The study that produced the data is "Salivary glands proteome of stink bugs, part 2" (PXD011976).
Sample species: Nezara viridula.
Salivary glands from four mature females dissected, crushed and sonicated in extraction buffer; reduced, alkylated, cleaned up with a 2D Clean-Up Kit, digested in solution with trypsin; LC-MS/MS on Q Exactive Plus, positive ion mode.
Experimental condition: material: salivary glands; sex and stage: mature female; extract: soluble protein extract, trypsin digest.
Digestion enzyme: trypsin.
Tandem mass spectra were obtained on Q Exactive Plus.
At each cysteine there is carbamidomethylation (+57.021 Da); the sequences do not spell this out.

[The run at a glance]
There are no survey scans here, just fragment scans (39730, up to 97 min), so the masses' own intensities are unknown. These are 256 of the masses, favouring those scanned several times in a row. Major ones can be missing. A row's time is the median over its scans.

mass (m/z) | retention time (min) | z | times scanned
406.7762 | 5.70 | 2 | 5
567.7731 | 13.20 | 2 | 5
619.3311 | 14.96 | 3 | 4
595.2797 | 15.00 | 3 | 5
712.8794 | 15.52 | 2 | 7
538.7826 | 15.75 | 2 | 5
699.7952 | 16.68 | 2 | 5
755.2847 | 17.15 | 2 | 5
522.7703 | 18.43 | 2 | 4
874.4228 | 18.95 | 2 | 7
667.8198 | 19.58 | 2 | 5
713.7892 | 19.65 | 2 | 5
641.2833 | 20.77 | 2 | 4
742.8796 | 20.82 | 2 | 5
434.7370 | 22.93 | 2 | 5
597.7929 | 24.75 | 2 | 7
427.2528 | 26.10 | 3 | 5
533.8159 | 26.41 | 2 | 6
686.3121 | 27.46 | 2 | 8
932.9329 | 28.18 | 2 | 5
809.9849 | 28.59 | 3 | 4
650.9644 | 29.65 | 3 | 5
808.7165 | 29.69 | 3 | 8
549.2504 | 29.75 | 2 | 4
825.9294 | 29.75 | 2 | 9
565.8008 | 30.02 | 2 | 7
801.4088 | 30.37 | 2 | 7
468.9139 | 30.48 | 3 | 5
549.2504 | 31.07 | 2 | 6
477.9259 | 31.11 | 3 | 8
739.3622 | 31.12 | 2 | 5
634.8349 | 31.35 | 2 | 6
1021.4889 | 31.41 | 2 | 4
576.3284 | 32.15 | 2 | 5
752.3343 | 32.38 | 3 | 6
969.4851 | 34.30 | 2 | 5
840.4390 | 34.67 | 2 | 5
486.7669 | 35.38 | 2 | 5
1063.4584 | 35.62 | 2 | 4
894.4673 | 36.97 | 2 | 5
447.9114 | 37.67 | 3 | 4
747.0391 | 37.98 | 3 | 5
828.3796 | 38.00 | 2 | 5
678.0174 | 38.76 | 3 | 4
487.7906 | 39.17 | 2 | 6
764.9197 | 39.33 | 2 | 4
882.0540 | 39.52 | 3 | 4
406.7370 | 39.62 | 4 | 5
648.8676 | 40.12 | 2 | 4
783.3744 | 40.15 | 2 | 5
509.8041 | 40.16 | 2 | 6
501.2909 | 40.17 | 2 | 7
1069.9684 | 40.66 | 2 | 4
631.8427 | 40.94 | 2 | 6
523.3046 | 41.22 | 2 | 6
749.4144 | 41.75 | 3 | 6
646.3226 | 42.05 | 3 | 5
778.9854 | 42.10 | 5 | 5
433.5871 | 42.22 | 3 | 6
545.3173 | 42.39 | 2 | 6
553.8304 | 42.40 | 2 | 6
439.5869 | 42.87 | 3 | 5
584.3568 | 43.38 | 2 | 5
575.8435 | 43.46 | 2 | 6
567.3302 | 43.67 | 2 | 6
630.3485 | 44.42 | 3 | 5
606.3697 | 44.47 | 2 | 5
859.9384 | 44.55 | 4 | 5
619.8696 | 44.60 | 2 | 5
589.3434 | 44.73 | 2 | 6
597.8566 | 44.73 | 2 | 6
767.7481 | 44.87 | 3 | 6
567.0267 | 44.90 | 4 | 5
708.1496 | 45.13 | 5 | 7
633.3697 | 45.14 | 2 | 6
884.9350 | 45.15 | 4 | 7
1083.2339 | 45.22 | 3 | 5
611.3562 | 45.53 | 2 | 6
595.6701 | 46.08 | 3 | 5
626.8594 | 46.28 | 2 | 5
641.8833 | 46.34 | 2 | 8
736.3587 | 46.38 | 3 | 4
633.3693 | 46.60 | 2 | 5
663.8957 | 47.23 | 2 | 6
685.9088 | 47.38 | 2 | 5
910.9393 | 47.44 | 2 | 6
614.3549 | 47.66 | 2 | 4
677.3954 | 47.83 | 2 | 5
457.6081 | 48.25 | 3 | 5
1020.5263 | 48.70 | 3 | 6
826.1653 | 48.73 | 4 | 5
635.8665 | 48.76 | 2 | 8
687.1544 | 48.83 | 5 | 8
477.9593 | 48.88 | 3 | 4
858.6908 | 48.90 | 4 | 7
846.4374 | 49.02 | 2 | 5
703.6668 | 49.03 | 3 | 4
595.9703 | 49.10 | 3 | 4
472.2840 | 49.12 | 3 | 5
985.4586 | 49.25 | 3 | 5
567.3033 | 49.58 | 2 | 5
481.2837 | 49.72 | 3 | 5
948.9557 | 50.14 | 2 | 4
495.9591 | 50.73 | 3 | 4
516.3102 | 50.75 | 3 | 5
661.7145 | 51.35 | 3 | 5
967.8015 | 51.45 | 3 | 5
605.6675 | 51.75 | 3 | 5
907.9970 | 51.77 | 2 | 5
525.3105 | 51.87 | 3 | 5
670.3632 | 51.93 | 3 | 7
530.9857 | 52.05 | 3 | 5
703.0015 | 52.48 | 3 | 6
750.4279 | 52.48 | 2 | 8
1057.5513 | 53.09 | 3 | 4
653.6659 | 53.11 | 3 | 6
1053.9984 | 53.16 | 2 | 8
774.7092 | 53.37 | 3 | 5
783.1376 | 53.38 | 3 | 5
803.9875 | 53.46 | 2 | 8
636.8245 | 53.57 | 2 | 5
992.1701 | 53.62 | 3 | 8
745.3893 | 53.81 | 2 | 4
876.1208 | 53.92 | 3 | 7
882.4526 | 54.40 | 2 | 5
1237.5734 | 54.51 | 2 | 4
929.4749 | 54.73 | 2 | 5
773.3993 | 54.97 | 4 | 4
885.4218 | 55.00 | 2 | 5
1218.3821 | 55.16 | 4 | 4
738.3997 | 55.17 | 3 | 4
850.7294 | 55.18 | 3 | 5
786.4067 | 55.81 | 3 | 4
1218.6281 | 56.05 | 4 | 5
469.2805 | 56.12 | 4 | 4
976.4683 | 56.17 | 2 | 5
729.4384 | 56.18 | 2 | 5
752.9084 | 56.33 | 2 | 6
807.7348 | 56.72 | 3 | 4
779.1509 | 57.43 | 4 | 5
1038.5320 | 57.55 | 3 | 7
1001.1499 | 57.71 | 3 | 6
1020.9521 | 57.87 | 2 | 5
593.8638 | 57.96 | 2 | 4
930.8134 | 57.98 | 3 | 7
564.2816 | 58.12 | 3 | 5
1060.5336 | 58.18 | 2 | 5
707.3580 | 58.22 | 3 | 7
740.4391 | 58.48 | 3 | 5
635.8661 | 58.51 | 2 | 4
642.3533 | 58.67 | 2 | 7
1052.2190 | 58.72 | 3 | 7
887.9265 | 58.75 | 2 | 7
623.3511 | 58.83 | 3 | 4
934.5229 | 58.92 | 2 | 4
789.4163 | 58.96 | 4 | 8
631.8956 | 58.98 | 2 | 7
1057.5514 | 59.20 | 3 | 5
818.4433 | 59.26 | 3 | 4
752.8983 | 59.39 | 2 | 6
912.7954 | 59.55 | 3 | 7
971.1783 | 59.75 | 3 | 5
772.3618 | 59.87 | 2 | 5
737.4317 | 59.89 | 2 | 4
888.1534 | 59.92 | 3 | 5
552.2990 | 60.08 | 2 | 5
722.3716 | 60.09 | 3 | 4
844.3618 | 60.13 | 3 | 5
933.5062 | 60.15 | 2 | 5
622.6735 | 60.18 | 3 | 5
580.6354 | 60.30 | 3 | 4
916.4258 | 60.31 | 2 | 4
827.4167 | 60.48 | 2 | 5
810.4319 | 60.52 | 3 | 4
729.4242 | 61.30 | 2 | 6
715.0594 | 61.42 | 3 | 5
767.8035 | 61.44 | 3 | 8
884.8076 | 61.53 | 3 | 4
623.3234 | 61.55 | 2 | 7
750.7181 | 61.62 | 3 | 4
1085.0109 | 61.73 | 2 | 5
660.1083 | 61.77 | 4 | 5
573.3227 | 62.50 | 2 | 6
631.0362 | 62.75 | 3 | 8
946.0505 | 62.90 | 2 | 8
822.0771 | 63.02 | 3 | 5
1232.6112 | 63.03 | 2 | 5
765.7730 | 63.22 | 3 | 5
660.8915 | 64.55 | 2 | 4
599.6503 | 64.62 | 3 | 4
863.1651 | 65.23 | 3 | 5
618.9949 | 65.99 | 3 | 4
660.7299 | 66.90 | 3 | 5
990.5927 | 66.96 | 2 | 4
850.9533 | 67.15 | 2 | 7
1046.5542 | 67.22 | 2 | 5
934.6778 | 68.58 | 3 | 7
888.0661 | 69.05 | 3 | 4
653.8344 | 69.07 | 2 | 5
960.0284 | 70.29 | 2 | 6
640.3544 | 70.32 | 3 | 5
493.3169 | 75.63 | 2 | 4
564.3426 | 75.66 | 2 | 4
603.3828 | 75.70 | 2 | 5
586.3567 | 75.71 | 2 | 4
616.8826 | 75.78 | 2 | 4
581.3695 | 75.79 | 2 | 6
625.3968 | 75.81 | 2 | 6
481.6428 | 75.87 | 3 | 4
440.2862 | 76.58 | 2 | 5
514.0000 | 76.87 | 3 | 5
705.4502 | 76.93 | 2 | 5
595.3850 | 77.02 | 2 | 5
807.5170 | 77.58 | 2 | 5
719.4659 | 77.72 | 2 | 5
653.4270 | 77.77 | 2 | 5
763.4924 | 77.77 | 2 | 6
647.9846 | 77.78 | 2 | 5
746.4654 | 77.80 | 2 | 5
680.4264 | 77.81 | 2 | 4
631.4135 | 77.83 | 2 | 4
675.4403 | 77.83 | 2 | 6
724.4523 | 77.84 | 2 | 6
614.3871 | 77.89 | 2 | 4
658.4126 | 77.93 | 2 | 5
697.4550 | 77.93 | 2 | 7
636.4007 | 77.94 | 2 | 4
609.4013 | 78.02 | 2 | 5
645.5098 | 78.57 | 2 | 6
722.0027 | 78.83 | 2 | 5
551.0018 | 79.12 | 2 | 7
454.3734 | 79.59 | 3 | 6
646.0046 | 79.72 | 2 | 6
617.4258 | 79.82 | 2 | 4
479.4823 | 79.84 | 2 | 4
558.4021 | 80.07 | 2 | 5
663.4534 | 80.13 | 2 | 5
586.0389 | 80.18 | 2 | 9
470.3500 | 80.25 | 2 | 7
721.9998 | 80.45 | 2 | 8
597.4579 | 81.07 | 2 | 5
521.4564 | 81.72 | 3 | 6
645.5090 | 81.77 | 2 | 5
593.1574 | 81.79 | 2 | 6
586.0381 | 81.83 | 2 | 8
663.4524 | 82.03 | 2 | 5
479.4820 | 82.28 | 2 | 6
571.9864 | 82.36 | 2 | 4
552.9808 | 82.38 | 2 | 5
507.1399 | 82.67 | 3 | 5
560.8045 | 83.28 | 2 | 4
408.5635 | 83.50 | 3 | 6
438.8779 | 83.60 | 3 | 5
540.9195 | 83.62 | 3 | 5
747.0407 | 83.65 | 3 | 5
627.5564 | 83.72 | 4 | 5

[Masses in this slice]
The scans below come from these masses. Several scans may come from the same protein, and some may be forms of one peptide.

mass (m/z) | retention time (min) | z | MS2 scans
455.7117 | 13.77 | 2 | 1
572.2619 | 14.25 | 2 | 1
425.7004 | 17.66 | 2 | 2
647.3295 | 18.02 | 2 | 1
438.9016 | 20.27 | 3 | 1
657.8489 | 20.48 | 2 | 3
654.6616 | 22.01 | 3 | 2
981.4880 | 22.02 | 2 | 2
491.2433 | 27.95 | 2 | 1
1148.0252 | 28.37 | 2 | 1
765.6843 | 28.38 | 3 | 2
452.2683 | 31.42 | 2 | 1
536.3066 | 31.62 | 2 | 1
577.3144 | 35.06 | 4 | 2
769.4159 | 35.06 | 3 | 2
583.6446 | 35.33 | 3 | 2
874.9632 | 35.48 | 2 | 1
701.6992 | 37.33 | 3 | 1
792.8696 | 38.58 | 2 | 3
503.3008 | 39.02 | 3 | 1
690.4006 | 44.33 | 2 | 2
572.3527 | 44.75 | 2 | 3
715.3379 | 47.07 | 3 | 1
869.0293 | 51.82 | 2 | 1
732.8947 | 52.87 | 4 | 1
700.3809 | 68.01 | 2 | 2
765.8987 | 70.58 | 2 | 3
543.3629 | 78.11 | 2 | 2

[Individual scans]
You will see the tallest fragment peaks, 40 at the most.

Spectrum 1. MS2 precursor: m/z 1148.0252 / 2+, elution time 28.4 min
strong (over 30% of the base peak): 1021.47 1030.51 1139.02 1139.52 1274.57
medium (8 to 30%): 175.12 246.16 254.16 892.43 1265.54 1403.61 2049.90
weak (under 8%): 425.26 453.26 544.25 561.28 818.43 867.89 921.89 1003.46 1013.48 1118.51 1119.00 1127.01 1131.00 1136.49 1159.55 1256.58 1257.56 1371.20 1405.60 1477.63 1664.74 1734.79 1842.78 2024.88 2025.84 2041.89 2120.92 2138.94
Interpretation: RPQAPGPNPDEDEPYAWEAR - 99%
Marked peaks: y1 = 175.12, y2 = 246.16, y4 = 561.28, y7 = 892.43, y8 = 1021.47, y9 = 1136.49, y10 = 1265.54, y12 = 1477.63, y16 = 1842.78, y16²⁺ = 921.89, y18 = 2041.89, y19 = 2138.94, b2 = 254.16, b4 = 453.26, b8 = 818.43, b10 = 1030.51, b11 = 1159.55, b12 = 1274.57, b13 = 1403.61, b16²⁺ = 867.89, b18 = 2049.90, b19 = 2120.92, y4-NH3 = 544.25, y8-H2O = 1003.46, y18-NH3 = 2024.88, b10-NH3 = 1013.48, b12-NH3 = 1257.56, a4 = 425.26, p-H2O²⁺ = 1139.02, p-NH3²⁺ = 1139.52

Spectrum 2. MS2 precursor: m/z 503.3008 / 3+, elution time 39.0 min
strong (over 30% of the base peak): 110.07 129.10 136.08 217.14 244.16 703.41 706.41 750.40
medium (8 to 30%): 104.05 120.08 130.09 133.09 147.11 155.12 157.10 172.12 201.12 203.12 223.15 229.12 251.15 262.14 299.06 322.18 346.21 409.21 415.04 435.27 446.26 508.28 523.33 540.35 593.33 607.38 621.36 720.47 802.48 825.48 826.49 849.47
Interpretation: KLIGQYVLFTTPK - 99%
Marked peaks: y1 = 147.11, y2 = 244.16, y4 = 446.26, y5 = 593.33, y6 = 706.41, b5 = 540.35, b6 = 703.41, b7 = 802.48, y1-H2O = 129.10, y1-NH3 = 130.09, b5-NH3 = 523.33, imm. F = 120.08, imm. Y = 136.08

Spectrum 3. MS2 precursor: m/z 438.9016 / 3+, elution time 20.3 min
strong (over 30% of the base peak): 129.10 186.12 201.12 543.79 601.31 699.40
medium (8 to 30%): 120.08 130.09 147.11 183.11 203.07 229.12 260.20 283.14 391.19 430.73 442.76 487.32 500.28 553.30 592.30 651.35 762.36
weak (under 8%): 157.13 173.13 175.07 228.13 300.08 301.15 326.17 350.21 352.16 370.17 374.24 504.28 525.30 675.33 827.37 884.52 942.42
Interpretation: LDSDGKPDLNIK - 99%
Marked peaks: y1 = 147.11, y2 = 260.20, y3 = 374.24, y4 = 487.32, y6 = 699.40, y6²⁺ = 350.21, y8 = 884.52, y8²⁺ = 442.76, y9²⁺ = 500.28, y10²⁺ = 543.79, y11²⁺ = 601.31, b2 = 229.12, y1-H2O = 129.10, y1-NH3 = 130.09, y11-H2O²⁺ = 592.30, a2 = 201.12, int DS-CO = 175.07, int GK = 186.12, int DS = 203.07, int LN = 228.13, int DGK = 301.15, int PDL = 326.17, int PDLNI = 553.30

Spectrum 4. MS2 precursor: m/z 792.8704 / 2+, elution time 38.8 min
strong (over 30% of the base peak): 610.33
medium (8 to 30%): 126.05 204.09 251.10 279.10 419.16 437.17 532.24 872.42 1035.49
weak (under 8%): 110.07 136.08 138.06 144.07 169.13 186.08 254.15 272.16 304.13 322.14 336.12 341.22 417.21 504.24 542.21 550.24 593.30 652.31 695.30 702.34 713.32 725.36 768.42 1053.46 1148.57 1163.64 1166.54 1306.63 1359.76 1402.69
Interpretation: DYGTLYFDPPSGPR - 99%
Marked peaks: y6 = 610.33, y7 = 725.36, y8 = 872.42, y9 = 1035.49, y10 = 1148.57, y12 = 1306.63, b2 = 279.10, b3 = 336.12, b4 = 437.17, b5 = 550.24, b6 = 713.32, y6-NH3 = 593.30, b4-H2O = 419.16, b5-H2O = 532.24, b6-H2O = 695.30, a2 = 251.10, int GTL-H2O = 254.15, int GTL = 272.16, int YGT-H2O = 304.13, int YGT = 322.14, imm. Y = 136.08

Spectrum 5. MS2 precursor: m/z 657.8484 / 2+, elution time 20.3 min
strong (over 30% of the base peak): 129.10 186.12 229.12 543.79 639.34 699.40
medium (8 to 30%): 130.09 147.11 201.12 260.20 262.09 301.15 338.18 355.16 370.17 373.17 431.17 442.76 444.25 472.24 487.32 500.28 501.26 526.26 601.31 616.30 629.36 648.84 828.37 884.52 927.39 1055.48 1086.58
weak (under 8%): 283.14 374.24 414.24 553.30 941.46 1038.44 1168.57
The same neutral mass as scan 3, in a different charge state and at about the same time. Shared peaks include that scan's y3, y4, y6, y8, y8²⁺, y9²⁺, y10²⁺ and y11²⁺.
Interpretation: LDSDGKPDLNIK - 99%
Marked peaks: y1 = 147.11, y2 = 260.20, y3 = 374.24, y4 = 487.32, y6 = 699.40, y8 = 884.52, y8²⁺ = 442.76, y9²⁺ = 500.28, y10 = 1086.58, y10²⁺ = 543.79, y11²⁺ = 601.31, b2 = 229.12, b4 = 431.17, b6 = 616.30, b8 = 828.37, b9 = 941.46, b11 = 1168.57, y1-H2O = 129.10, y1-NH3 = 130.09, a2 = 201.12, p-H2O²⁺ = 648.84, int GK = 186.12, int DGK = 301.15, int PDLNI = 553.30

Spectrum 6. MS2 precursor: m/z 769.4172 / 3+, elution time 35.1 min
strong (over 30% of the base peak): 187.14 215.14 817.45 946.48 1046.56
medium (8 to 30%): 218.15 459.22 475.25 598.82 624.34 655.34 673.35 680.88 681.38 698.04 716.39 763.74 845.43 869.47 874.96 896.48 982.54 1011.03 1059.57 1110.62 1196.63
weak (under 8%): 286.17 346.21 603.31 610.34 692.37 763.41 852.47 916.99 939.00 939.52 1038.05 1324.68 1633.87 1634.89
Interpretation: TIAGSKDPVLQHLTELQEQAK - 99%
Marked peaks: y2 = 218.15, y3 = 346.21, y4 = 475.25, y5 = 603.31, y6 = 716.39, y7 = 845.43, y8 = 946.48, y9 = 1059.57, y10 = 1196.63, y10²⁺ = 598.82, y11 = 1324.68, y14²⁺ = 817.45, y15²⁺ = 874.96, y16²⁺ = 939.00, y18²⁺ = 1011.03, y19²⁺ = 1046.56, y19³⁺ = 698.04, b2 = 215.14, b3 = 286.17, b7 = 673.35, b9 = 869.47, b11 = 1110.62, b12²⁺ = 624.34, b13²⁺ = 680.88, b16²⁺ = 852.47, y19-NH3²⁺ = 1038.05, b7-H2O = 655.34, a2 = 187.14, p-H2O³⁺ = 763.41, p-NH3³⁺ = 763.74, b13²⁺ iso1 = 681.38

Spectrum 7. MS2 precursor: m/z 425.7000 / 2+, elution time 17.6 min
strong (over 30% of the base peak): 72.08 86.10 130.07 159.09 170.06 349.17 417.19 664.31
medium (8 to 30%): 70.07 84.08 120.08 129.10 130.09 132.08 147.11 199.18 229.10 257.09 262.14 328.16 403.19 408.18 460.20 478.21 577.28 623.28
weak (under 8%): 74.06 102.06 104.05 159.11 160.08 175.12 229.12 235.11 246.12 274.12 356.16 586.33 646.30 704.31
Interpretation: WSVESDK - 99%
Marked peaks: y1 = 147.11, y2 = 262.14, y3 = 349.17, y4 = 478.21, y5 = 577.28, y6 = 664.31, b2 = 274.12, y1-H2O = 129.10, y1-NH3 = 130.09, y4-H2O = 460.20, y6-H2O = 646.30, a2 = 246.12, p-NH3²⁺ = 417.19, int VE = 229.12, imm. V = 72.08, imm. K-NH3 = 84.08, imm. E = 102.06, imm. W = 159.09

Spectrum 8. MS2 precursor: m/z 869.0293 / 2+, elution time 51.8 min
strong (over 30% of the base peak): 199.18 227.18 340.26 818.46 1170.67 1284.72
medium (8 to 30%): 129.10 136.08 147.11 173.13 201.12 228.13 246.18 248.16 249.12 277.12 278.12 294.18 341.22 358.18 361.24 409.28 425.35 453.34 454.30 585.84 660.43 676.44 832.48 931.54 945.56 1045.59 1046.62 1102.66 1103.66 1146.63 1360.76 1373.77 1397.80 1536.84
Interpretation: ILLINPQLGDSLVITK - 99%
Marked peaks: y1 = 147.11, y2 = 248.16, y3 = 361.24, y6 = 660.43, y8 = 832.48, y9 = 945.56, y11 = 1170.67, y11²⁺ = 585.84, y12 = 1284.72, y13 = 1397.80, b2 = 227.18, b3 = 340.26, b4 = 453.34, y1-H2O = 129.10, a2 = 199.18, a4 = 425.35, int SL-CO = 173.13, int SL = 201.12, int IN = 228.13, int LIN = 341.22, int LLIN = 454.30

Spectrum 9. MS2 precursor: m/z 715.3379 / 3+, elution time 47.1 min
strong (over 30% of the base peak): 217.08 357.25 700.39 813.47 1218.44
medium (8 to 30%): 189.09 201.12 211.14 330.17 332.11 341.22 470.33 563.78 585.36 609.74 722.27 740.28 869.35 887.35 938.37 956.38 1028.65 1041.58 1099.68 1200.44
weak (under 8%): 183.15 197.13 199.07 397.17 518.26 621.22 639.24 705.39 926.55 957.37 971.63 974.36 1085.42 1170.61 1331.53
Interpretation: ENEHETFSEDIIDDIPLK - 99%
Marked peaks: y3 = 357.25, y4 = 470.33, y5 = 585.36, y6 = 700.39, y7 = 813.47, y8 = 926.55, y9 = 1041.58, b5 = 639.24, b6 = 740.28, b7 = 887.35, b10 = 1218.44, b10²⁺ = 609.74, b11 = 1331.53, b5-H2O = 621.22, b6-H2O = 722.27, b7-H2O = 869.35, b8-H2O = 956.38, b9-H2O = 1085.42, b10-H2O = 1200.44, int IP-CO = 183.15, int SE-CO = 189.09, int SE-H2O = 199.07, int IP = 211.14, int SE = 217.08, int SED = 332.11

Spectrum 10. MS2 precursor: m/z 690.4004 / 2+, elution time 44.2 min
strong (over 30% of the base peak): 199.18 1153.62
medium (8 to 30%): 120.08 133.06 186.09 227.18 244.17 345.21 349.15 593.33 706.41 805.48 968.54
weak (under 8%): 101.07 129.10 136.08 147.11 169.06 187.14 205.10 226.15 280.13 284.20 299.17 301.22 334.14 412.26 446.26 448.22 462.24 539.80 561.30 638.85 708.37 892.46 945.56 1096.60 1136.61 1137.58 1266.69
Relative to scan 2, this peptide measures about 128.09 Da lighter. Recurring here: that scan's y1, y2, y4, y5 and y6. Shifted by that mass: that scan's b5 to 412.26 (b4 here).
Interpretation: LIGQYVLFTTPK - 99%
Marked peaks: y1 = 147.11, y2 = 244.17, y3 = 345.21, y4 = 446.26, y5 = 593.33, y6 = 706.41, y7 = 805.48, y8 = 968.54, y9 = 1096.60, y10 = 1153.62, b2 = 227.18, b3 = 284.20, b4 = 412.26, y1-H2O = 129.10, y2-H2O = 226.15, y9-H2O²⁺ = 539.80, y10-NH3 = 1136.61, a2 = 199.18, int GQ = 186.09, int IGQ = 299.17, int GQY = 349.15, int GQYV = 448.22, int IGQY = 462.24, imm. Q = 101.07, imm. F = 120.08, imm. Y = 136.08

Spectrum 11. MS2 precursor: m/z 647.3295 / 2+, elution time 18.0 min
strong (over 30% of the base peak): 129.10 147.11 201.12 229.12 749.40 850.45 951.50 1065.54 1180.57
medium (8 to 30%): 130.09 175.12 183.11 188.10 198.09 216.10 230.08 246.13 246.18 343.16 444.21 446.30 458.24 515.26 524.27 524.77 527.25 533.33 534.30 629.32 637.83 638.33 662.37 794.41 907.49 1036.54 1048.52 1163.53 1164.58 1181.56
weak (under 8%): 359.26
Interpretation: LDNTTSESSIVK - 99%
Marked peaks: y1 = 147.11, y2 = 246.18, y3 = 359.26, y4 = 446.30, y5 = 533.33, y6 = 662.37, y7 = 749.40, y8 = 850.45, y9 = 951.50, y10 = 1065.54, y11 = 1180.57, b2 = 229.12, b3 = 343.16, b4 = 444.21, y1-H2O = 129.10, y1-NH3 = 130.09, y10-NH3 = 1048.52, y10-H2O²⁺ = 524.27, y11-NH3 = 1163.53, b5-H2O = 527.25, a2 = 201.12, p-H2O²⁺ = 638.33, int NT-CO = 188.10, int NT-H2O = 198.09, int NT = 216.10, int DN = 230.08

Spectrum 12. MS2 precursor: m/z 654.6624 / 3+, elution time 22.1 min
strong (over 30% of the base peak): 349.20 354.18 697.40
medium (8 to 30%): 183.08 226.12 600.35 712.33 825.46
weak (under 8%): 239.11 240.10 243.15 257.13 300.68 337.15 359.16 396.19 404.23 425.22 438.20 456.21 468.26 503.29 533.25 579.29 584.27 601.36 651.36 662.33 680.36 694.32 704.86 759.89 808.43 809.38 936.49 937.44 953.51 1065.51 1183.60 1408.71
Interpretation: [+42.0106]-SAPQQPQTEQQPPTLNR - 90%
Marked peaks: y4 = 503.29, y5 = 600.35, y5²⁺ = 300.68, y6 = 697.40, y6²⁺ = 349.20, y7 = 825.46, y8 = 953.51, y10 = 1183.60, y12²⁺ = 704.86, y4-H2O²⁺ = 243.15, y7-NH3 = 808.43, y7-H2O²⁺ = 404.23, y8-NH3 = 936.49, y8-H2O²⁺ = 468.26, y13-H2O²⁺ = 759.89, b2-H2O = 183.08, int PQ = 226.12, int QQ = 257.13, int PQQ = 354.18, int QTE = 359.16, int APQQ = 425.22, int PQTE = 456.21, int PQQPQ = 579.29, int PQTEQ = 584.27, int PQTEQQ = 712.33

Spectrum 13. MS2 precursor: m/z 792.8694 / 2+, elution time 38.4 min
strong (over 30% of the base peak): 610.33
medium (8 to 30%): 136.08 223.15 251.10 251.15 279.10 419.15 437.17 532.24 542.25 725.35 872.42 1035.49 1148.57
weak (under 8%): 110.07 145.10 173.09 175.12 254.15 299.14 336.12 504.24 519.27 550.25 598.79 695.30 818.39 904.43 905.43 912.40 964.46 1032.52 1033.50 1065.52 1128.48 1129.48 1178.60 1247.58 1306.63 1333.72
The same precursor as scan 4 and at about the same time. Shared peaks include scan 4's b4, b5, y6, y7, y8, y9, y10 and y12.
Interpretation: DYGTLYFDPPSGPR - 99%
Marked peaks: y1 = 175.12, y6 = 610.33, y7 = 725.35, y8 = 872.42, y9 = 1035.49, y10 = 1148.57, y12 = 1306.63, b2 = 279.10, b3 = 336.12, b4 = 437.17, b5 = 550.25, b4-H2O = 419.15, b5-H2O = 532.24, b6-H2O = 695.30, a2 = 251.10, imm. Y = 136.08

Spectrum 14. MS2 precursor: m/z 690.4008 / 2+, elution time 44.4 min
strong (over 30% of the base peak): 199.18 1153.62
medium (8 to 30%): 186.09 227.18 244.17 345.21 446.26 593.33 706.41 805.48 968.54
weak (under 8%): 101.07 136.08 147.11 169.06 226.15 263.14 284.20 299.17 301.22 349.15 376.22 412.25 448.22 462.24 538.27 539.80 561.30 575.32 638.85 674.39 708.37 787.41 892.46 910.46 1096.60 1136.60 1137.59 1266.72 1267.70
Same precursor as scan 10 and at about the same time. Shared peaks include scan 10's y3, y4, y5, y6, y7, y8, y9 and y10.
Interpretation: LIGQYVLFTTPK - 99%
Marked peaks: y1 = 147.11, y2 = 244.17, y3 = 345.21, y4 = 446.26, y5 = 593.33, y6 = 706.41, y7 = 805.48, y8 = 968.54, y9 = 1096.60, y10 = 1153.62, b2 = 227.18, b3 = 284.20, b4 = 412.25, b5 = 575.32, b6 = 674.39, y2-H2O = 226.15, y9-H2O²⁺ = 539.80, y10-NH3 = 1136.60, a2 = 199.18, int GQ = 186.09, int YV = 263.14, int IGQ = 299.17, int GQY = 349.15, int YVL = 376.22, int GQYV = 448.22, int IGQY = 462.24, imm. Q = 101.07, imm. Y = 136.08

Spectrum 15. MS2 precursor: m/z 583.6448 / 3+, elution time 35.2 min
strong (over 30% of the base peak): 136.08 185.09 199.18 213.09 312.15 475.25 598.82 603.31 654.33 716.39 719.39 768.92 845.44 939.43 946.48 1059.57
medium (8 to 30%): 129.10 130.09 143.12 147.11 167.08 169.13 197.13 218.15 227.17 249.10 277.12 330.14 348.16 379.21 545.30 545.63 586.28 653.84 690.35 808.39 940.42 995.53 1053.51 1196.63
Relative to scan 6, the neutral mass is about 557.32 Da lighter. Shared peaks include scan 6's y4, y5, y6, y7, y8, y9, y10 and y10²⁺. Shifted by that mass: scan 6's b9 to 312.15 (b3 here).
Interpretation: DPVLQHLTELQEQAK - 99%
Marked peaks: y1 = 147.11, y2 = 218.15, y4 = 475.25, y5 = 603.31, y6 = 716.39, y7 = 845.44, y8 = 946.48, y9 = 1059.57, y10 = 1196.63, y10²⁺ = 598.82, y12²⁺ = 719.39, y13²⁺ = 768.92, y14³⁺ = 545.30, b2 = 213.09, b3 = 312.15, b6 = 690.35, y1-H2O = 129.10, y1-NH3 = 130.09, y5-NH3 = 586.28, y11-H2O²⁺ = 653.84, y11-NH3²⁺ = 654.33, a2 = 185.09, int PV-CO = 169.13, int PV = 197.13, int LQH = 379.21, y14³⁺ iso1 = 545.63

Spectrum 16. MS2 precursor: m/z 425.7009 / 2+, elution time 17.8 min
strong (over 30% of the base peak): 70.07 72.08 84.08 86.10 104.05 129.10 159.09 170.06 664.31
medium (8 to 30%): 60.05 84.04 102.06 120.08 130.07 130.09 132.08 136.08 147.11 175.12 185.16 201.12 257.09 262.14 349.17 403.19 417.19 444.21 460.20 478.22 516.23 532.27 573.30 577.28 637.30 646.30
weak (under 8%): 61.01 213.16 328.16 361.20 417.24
The same precursor as scan 7 and at about the same time. Shared peaks include that scan's y1, y2, y3, y4, y5 and y6.
Interpretation: WSVESDK - 99%
Marked peaks: y1 = 147.11, y2 = 262.14, y3 = 349.17, y4 = 478.22, y5 = 577.28, y6 = 664.31, y1-H2O = 129.10, y1-NH3 = 130.09, y4-H2O = 460.20, y6-H2O = 646.30, p-NH3²⁺ = 417.19, imm. S = 60.05, imm. V = 72.08, imm. E-H2O = 84.04, imm. K-NH3 = 84.08, imm. E = 102.06, imm. W = 159.09

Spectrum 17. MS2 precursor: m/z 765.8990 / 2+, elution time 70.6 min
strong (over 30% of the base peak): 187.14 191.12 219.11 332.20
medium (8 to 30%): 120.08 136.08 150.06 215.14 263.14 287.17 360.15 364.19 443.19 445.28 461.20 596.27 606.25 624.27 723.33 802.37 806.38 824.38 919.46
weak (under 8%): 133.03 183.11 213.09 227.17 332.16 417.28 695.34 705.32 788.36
Interpretation: AFLLPDFTYVTLM - 99%
Marked peaks: y1 = 150.06, y2 = 263.14, y3 = 364.19, b2 = 219.11, b3 = 332.20, b4 = 445.28, a2 = 191.12, a4 = 417.28, int TL-CO = 187.14, int PD = 213.09, int TL = 215.14, int LL = 227.17, int PDF = 360.15, int PDFT = 461.20, int PDFTY = 624.27, int PDFTYV = 723.33, imm. F = 120.08, imm. Y = 136.08

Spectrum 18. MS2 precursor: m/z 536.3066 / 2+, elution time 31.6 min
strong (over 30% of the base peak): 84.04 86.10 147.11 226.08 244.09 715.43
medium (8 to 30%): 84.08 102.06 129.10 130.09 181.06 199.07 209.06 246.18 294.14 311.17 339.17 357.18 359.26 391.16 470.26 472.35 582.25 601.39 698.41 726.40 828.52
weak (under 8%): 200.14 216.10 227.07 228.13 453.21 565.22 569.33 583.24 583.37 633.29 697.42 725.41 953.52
Interpretation: ENINELLVK - 99%
Marked peaks: y1 = 147.11, y2 = 246.18, y3 = 359.26, y4 = 472.35, y5 = 601.39, y6 = 715.43, y7 = 828.52, b2 = 244.09, b3 = 357.18, y1-H2O = 129.10, y1-NH3 = 130.09, y6-H2O = 697.42, y6-NH3 = 698.41, b2-H2O = 226.08, b2-NH3 = 227.07, b3-H2O = 339.17, b5-H2O = 582.25, a1 = 102.06, a2 = 216.10, int NI-CO = 200.14, int NI = 228.13, int INEL = 470.26, imm. E-H2O = 84.04, imm. K-NH3 = 84.08, imm. L/I = 86.10

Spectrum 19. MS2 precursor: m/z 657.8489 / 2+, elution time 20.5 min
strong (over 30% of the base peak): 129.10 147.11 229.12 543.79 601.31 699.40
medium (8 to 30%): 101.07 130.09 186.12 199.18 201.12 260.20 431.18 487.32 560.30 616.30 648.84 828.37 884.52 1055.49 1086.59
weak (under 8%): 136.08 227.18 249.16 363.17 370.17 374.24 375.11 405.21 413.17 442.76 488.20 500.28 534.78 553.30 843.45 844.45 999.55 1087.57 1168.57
The same neutral mass as scan 3, at another charge and at about the same time. Shared peaks include scan 3's y3, y4, y6, y8, y8²⁺, y9²⁺, y10²⁺ and y11²⁺.
Interpretation: LDSDGKPDLNIK - 99%
Marked peaks: y1 = 147.11, y2 = 260.20, y3 = 374.24, y4 = 487.32, y6 = 699.40, y8 = 884.52, y8²⁺ = 442.76, y9 = 999.55, y9²⁺ = 500.28, y10 = 1086.59, y10²⁺ = 543.79, y11²⁺ = 601.31, b2 = 229.12, b4 = 431.18, b5 = 488.20, b6 = 616.30, b8 = 828.37, b10 = 1055.49, b11 = 1168.57, y1-H2O = 129.10, y1-NH3 = 130.09, y10-H2O²⁺ = 534.78, b4-H2O = 413.17, a2 = 201.12, p-H2O²⁺ = 648.84, int GK = 186.12, int DSDG = 375.11, int PDLNI = 553.30

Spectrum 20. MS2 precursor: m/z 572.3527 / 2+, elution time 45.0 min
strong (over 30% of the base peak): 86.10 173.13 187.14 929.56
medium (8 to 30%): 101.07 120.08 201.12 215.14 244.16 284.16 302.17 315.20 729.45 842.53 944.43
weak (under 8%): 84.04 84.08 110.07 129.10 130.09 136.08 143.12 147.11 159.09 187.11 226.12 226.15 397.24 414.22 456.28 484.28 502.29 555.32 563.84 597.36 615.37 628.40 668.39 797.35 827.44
Interpretation: TLSLTSLIAPK - 99%
Marked peaks: y1 = 147.11, y2 = 244.16, y3 = 315.20, y6 = 628.40, y7 = 729.45, y8 = 842.53, y9 = 929.56, b2 = 215.14, b3 = 302.17, y1-H2O = 129.10, y1-NH3 = 130.09, y2-H2O = 226.15, y9-H2O²⁺ = 456.28, b3-H2O = 284.16, b4-H2O = 397.24, a2 = 187.14, p-NH3²⁺ = 563.84, int LS-CO = 173.13, int LS = 201.12, imm. K-NH3 = 84.08, imm. L/I = 86.10

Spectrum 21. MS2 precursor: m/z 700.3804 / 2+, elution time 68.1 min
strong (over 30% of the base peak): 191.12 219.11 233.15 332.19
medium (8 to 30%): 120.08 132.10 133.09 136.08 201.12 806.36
Against scan 17, this peptide measures about 131.04 Da lighter. The peaks in common include scan 17's b2 and b3. Shifted by that mass: scan 17's y2 to 132.10 (y1 here), y3 to 233.15 (y2 here).
Interpretation: AFLLPDFTYVTL - 75%
Marked peaks: y1 = 132.10, y2 = 233.15, b2 = 219.11, b3 = 332.19, a2 = 191.12, int VT = 201.12, imm. F = 120.08, imm. Y = 136.08

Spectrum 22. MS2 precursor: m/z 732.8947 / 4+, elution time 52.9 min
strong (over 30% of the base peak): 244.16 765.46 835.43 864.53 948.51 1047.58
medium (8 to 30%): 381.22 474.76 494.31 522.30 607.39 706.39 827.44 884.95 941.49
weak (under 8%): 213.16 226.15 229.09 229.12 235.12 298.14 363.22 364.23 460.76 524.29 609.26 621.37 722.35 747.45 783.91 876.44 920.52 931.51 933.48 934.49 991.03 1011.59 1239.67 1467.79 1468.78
Interpretation: LLHQDVEIVLDSVNNNNFVGTIIHPK - 99%
Marked peaks: y2 = 244.16, y3 = 381.22, y4 = 494.31, y5 = 607.39, y7 = 765.46, y8 = 864.53, y9 = 1011.59, y11 = 1239.67, y14²⁺ = 783.91, y15²⁺ = 827.44, y16²⁺ = 884.95, y17²⁺ = 941.49, y18²⁺ = 991.03, b3 = 364.23, b6 = 706.39, b7 = 835.43, b8 = 948.51, b8²⁺ = 474.76, b9 = 1047.58, b9²⁺ = 524.29, y2-H2O = 226.15, y3-H2O = 363.22, y7-H2O = 747.45, y16-NH3²⁺ = 876.44, a8 = 920.52, int IV = 213.16, int NN = 229.09, int VE = 229.12, int HP = 235.12

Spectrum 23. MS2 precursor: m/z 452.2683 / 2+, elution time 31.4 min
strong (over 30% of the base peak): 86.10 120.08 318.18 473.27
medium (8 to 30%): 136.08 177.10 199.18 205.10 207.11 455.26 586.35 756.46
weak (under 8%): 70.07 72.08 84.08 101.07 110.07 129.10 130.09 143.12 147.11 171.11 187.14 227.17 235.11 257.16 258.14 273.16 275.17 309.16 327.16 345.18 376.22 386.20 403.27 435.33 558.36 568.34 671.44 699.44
Interpretation: EKKSIGNK - 85%
Marked peaks: y1 = 147.11, y3 = 318.18, b2 = 258.14, b4 = 473.27, b5 = 586.35, y1-H2O = 129.10, y1-NH3 = 130.09, b4-H2O = 455.26, b5-H2O = 568.34, a5 = 558.36, int IG-CO = 143.12, int IG = 171.11, imm. K-NH3 = 84.08, imm. L/I = 86.10

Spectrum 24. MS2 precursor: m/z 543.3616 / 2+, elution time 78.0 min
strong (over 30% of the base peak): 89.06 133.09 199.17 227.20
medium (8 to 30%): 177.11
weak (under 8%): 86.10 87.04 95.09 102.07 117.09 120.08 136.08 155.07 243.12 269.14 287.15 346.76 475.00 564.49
Interpretation: not identified

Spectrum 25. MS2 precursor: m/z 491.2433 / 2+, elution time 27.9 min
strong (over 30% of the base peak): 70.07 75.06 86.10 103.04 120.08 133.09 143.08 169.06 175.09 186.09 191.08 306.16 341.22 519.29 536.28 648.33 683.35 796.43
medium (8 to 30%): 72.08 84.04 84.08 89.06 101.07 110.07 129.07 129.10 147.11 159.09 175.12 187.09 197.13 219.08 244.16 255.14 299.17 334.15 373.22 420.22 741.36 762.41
Interpretation: FWEVSTGR - 99%
Marked peaks: y1 = 175.12, y4 = 420.22, y5 = 519.29, y6 = 648.33, b2 = 334.15, a2 = 306.16, imm. V = 72.08, imm. E-H2O = 84.04, imm. F = 120.08, imm. W = 159.09
Another precursor seems to contribute: GQLFYTPR/2 at m/z 491.26, with b2 = 186.09, b3 = 299.17, y3 = 373.22, y4 = 536.28, y5 = 683.35, y6 = 796.43

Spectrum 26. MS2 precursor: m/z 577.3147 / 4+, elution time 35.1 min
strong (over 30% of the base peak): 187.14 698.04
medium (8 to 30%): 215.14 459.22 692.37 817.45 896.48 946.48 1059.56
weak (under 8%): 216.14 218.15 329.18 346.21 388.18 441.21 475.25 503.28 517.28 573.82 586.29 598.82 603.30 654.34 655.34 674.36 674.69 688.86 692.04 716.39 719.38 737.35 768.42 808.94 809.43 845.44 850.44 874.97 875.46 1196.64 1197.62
The same neutral mass as scan 6, in a different charge state and at about the same time. Recurring here: scan 6's y7, y8, y9, y10, y10²⁺, y14²⁺, y15²⁺ and y19³⁺.
Interpretation: TIAGSKDPVLQHLTELQEQAK - 99%
Marked peaks: y2 = 218.15, y3 = 346.21, y4 = 475.25, y5 = 603.30, y6 = 716.39, y7 = 845.44, y8 = 946.48, y9 = 1059.56, y10 = 1196.64, y10²⁺ = 598.82, y12²⁺ = 719.38, y14²⁺ = 817.45, y15²⁺ = 874.97, y18³⁺ = 674.36, y19³⁺ = 698.04, b2 = 215.14, y3-NH3 = 329.18, y5-NH3 = 586.29, y11-NH3²⁺ = 654.34, y14-NH3²⁺ = 808.94, b7-H2O = 655.34, a2 = 187.14, int SK = 216.14, int GSKD = 388.18, y18³⁺ iso1 = 674.69

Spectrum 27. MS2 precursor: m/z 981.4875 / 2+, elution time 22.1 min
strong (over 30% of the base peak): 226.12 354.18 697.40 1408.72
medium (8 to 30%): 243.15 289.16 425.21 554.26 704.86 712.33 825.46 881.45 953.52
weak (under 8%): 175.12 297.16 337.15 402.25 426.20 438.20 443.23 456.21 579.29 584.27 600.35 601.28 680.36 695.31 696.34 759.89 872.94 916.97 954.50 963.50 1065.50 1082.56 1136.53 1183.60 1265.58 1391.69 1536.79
Same neutral mass as scan 12, at another charge and at about the same time. Recurring here: that scan's y5, y6, y7, y8, y10 and y12²⁺.
Interpretation: [+42.0106]-SAPQQPQTEQQPPTLNR - 99%
Marked peaks: y1 = 175.12, y2 = 289.16, y3 = 402.25, y5 = 600.35, y6 = 697.40, y7 = 825.46, y8 = 953.52, y9 = 1082.56, y10 = 1183.60, y12 = 1408.72, y12²⁺ = 704.86, y13 = 1536.79, y15²⁺ = 881.45, y16²⁺ = 916.97, b4 = 426.20, b5 = 554.26, b11 = 1265.58, y12-NH3 = 1391.69, y12-NH3²⁺ = 696.34, y13-H2O²⁺ = 759.89, y15-NH3²⁺ = 872.94, int PQ = 226.12, int APQ = 297.16, int PQQ = 354.18, int APQQ = 425.21, int PQTE = 456.21, int PQQPQ = 579.29, int PQTEQ = 584.27, int PQTEQQ = 712.33

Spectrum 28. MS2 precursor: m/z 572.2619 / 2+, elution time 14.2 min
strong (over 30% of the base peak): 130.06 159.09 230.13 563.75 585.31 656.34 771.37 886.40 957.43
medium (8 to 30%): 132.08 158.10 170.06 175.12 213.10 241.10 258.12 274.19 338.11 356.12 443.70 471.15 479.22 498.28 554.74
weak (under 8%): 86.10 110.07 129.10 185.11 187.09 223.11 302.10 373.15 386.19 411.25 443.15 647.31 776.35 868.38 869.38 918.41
Interpretation: WADDASSHVR - 99%
Marked peaks: y1 = 175.12, y2 = 274.19, y3 = 411.25, y4 = 498.28, y5 = 585.31, y6 = 656.34, y7 = 771.37, y7²⁺ = 386.19, y8 = 886.40, y8²⁺ = 443.70, y9 = 957.43, y9²⁺ = 479.22, b2 = 258.12, b3 = 373.15, y8-H2O = 868.38, a2 = 230.13, p-NH3²⁺ = 563.75, int ADD = 302.10, imm. H = 110.07, imm. W = 159.09, y8-H2O iso1 = 869.38

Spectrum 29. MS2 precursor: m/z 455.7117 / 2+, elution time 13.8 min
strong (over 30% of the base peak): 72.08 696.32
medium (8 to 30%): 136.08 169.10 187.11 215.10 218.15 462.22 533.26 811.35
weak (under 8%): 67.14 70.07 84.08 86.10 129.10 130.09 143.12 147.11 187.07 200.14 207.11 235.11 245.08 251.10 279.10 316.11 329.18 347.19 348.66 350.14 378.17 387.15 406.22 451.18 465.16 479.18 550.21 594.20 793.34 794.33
Interpretation: VDYADEAK - 99%
Marked peaks: y1 = 147.11, y2 = 218.15, y3 = 347.19, y4 = 462.22, y5 = 533.26, y6 = 696.32, y6²⁺ = 348.66, y7 = 811.35, b2 = 215.10, b3 = 378.17, y1-H2O = 129.10, y1-NH3 = 130.09, y2-H2O = 200.14, y3-H2O = 329.18, y7-H2O = 793.34, a2 = 187.11, int AD = 187.07, int YA-CO = 207.11, int YA = 235.11, int DE = 245.08, int DY-CO = 251.10, int DY = 279.10, int ADE = 316.11, int DYA = 350.14, int ADEA = 387.15, int DYAD = 465.16, int YADE = 479.18, imm. V = 72.08, imm. K-NH3 = 84.08, imm. Y = 136.08

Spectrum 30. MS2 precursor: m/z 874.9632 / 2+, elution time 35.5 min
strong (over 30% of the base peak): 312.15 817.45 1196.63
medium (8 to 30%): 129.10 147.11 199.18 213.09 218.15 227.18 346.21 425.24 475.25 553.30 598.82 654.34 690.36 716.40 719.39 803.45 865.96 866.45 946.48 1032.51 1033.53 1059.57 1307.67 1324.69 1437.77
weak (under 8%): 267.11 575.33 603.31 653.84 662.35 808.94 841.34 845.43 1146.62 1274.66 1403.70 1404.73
Same neutral mass as scan 15, in a different charge state and at about the same time. Shared peaks include scan 15's y5, y6, y7, y8, y9, y10, y10²⁺ and y12²⁺.
Interpretation: DPVLQHLTELQEQAK - 99%
Marked peaks: y1 = 147.11, y2 = 218.15, y3 = 346.21, y4 = 475.25, y5 = 603.31, y6 = 716.40, y7 = 845.43, y8 = 946.48, y9 = 1059.57, y10 = 1196.63, y10²⁺ = 598.82, y11 = 1324.69, y12 = 1437.77, y12²⁺ = 719.39, y14²⁺ = 817.45, b2 = 213.09, b3 = 312.15, b4 = 425.24, b5 = 553.30, b6 = 690.36, b7 = 803.45, b9 = 1033.53, b10 = 1146.62, b11 = 1274.66, b12 = 1403.70, y1-H2O = 129.10, y11-NH3 = 1307.67, y11-H2O²⁺ = 653.84, y14-NH3²⁺ = 808.94, p-H2O²⁺ = 865.96, p-NH3²⁺ = 866.45, int PVLQH = 575.33, y11-H2O²⁺ iso1 = 654.34

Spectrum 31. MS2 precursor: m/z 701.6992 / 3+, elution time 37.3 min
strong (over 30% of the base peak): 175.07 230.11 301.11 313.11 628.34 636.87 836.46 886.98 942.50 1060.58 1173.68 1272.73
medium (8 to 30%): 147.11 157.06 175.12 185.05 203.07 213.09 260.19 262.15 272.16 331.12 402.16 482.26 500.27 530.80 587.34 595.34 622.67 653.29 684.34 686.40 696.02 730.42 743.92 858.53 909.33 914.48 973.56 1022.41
Interpretation: DSQTGQDVVLSDKDIELIK - 99%
Marked peaks: y1 = 147.11, y2 = 260.19, y6 = 730.42, y7 = 858.53, y8 = 973.56, y9 = 1060.58, y9²⁺ = 530.80, y10 = 1173.68, y10²⁺ = 587.34, y11 = 1272.73, y11²⁺ = 636.87, y12²⁺ = 686.40, y13²⁺ = 743.92, y15²⁺ = 836.46, y16²⁺ = 886.98, b2 = 203.07, b3 = 331.12, y17-NH3²⁺ = 942.50, b2-H2O = 185.05, b3-H2O = 313.11, a2 = 175.07, p-NH3³⁺ = 696.02, int QT = 230.11, int GQD = 301.11, int TGQD = 402.16

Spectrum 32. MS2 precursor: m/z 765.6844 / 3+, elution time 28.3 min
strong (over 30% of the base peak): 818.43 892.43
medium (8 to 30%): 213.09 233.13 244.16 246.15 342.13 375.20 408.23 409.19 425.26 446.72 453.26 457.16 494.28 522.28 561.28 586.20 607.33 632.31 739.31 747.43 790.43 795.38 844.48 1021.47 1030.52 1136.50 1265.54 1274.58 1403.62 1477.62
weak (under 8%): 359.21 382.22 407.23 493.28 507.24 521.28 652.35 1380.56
Same neutral mass as scan 1, in a different charge state and at about the same time. Shared peaks include that scan's b13, y2, y4, y7, y8, y9, y10 and y12.
Interpretation: RPQAPGPNPDEDEPYAWEAR - 99%
Marked peaks: y2 = 246.15, y3 = 375.20, y4 = 561.28, y5 = 632.31, y6 = 795.38, y7 = 892.43, y7²⁺ = 446.72, y8 = 1021.47, y9 = 1136.50, y10 = 1265.54, y11 = 1380.56, y12 = 1477.62, y12²⁺ = 739.31, b3 = 382.22, b4 = 453.26, b6 = 607.33, b8 = 818.43, b12 = 1274.58, b13 = 1403.62, b10-NH3²⁺ = 507.24, a4 = 425.26, a8 = 790.43, int PD = 213.09, int PDE = 342.13, int PDED = 457.16, int PDEDE = 586.20

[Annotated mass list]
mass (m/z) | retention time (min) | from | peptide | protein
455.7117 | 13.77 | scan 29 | VDYADEAK | Staphylococcal nuclease domain-containing protein 1 (A0A9P0EE14)
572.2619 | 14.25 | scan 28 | WADDASSHVR | Staphylococcal nuclease domain-containing protein 1 (A0A9P0EE14)
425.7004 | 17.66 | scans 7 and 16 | WSVESDK | Staphylococcal nuclease domain-containing protein 1 (A0A9P0EE14)
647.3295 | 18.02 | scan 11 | LDNTTSESSIVK | Ribosome biogenesis protein BOP1 homolog (A0A9P0HCD5)
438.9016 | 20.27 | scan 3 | LDSDGKPDLNIK | Staphylococcal nuclease domain-containing protein 1 (A0A9P0EE14)
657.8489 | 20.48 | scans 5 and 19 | LDSDGKPDLNIK | Staphylococcal nuclease domain-containing protein 1 (A0A9P0EE14)
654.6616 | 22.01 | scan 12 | [+42.0106]-SAPQQPQTEQQPPTLNR | Staphylococcal nuclease domain-containing protein 1 (A0A9P0EE14)
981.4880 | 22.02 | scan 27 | [+42.0106]-SAPQQPQTEQQPPTLNR | Staphylococcal nuclease domain-containing protein 1 (A0A9P0EE14)
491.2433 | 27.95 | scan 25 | FWEVSTGR | Ribosome biogenesis protein BOP1 homolog (A0A9P0HCD5)
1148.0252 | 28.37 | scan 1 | RPQAPGPNPDEDEPYAWEAR | Staphylococcal nuclease domain-containing protein 1 (A0A9P0EE14)
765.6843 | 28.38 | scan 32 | RPQAPGPNPDEDEPYAWEAR | Staphylococcal nuclease domain-containing protein 1 (A0A9P0EE14)
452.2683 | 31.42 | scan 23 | EKKSIGNK | Ribosome biogenesis protein BOP1 homolog (A0A9P0HCD5)
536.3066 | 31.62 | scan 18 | ENINELLVK | Staphylococcal nuclease domain-containing protein 1 (A0A9P0EE14)
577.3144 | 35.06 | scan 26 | TIAGSKDPVLQHLTELQEQAK | Staphylococcal nuclease domain-containing protein 1 (A0A9P0EE14)
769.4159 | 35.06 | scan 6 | TIAGSKDPVLQHLTELQEQAK | Staphylococcal nuclease domain-containing protein 1 (A0A9P0EE14)
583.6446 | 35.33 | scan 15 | DPVLQHLTELQEQAK | Staphylococcal nuclease domain-containing protein 1 (A0A9P0EE14)
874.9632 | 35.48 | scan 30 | DPVLQHLTELQEQAK | Staphylococcal nuclease domain-containing protein 1 (A0A9P0EE14)
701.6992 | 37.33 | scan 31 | DSQTGQDVVLSDKDIELIK | Ribosome biogenesis protein BOP1 homolog (A0A9P0HCD5)
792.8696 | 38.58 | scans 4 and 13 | DYGTLYFDPPSGPR | Staphylococcal nuclease domain-containing protein 1 (A0A9P0EE14)
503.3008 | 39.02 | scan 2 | KLIGQYVLFTTPK | Staphylococcal nuclease domain-containing protein 1 (A0A9P0EE14)
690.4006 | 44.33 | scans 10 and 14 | LIGQYVLFTTPK | Staphylococcal nuclease domain-containing protein 1 (A0A9P0EE14)
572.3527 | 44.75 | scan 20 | TLSLTSLIAPK | Staphylococcal nuclease domain-containing protein 1 (A0A9P0EE14)
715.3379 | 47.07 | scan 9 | ENEHETFSEDIIDDIPLK | Ribosome biogenesis protein BOP1 homolog (A0A9P0HCD5)
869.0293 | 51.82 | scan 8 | ILLINPQLGDSLVITK | Ribosome biogenesis protein BOP1 homolog (A0A9P0HCD5)
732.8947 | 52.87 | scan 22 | LLHQDVEIVLDSVNNNNFVGTIIHPK | Staphylococcal nuclease domain-containing protein 1 (A0A9P0EE14)
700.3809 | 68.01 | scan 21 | AFLLPDFTYVTL (uncertain) | Staphylococcal nuclease domain-containing protein 1 (A0A9P0EE14), if the peptide is right
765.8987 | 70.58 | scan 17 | AFLLPDFTYVTLM | Staphylococcal nuclease domain-containing protein 1 (A0A9P0EE14)
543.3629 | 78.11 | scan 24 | no label | -

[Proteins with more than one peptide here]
- Scans 1, 2, 3, 4, 5, 6, 7, 10, 12, 13, 14, 15, 16, 17, 18, 19, 20, 22, 26, 27, 28, 29, 30 and 32: 15 peptides of Staphylococcal nuclease domain-containing protein 1 (NEZAVI_LOCUS5186, A0A9P0EE14). These scans cover residues 2-18, 45-55, 59-78, 84-96, 105-127, 135-155, 162-171, 175-181, 209-221, 232-251 and 258-283 of its 906 residues. Scan 21 may belong here too.
- Scans 8, 9, 11, 23, 25 and 31: 6 peptides of Ribosome biogenesis protein BOP1 homolog (NEZAVI_LOCUS8716, A0A9P0HCD5). These scans cover residues 21-38, 95-106, 193-211, 347-354, 455-462 and 495-510 of its 711 residues.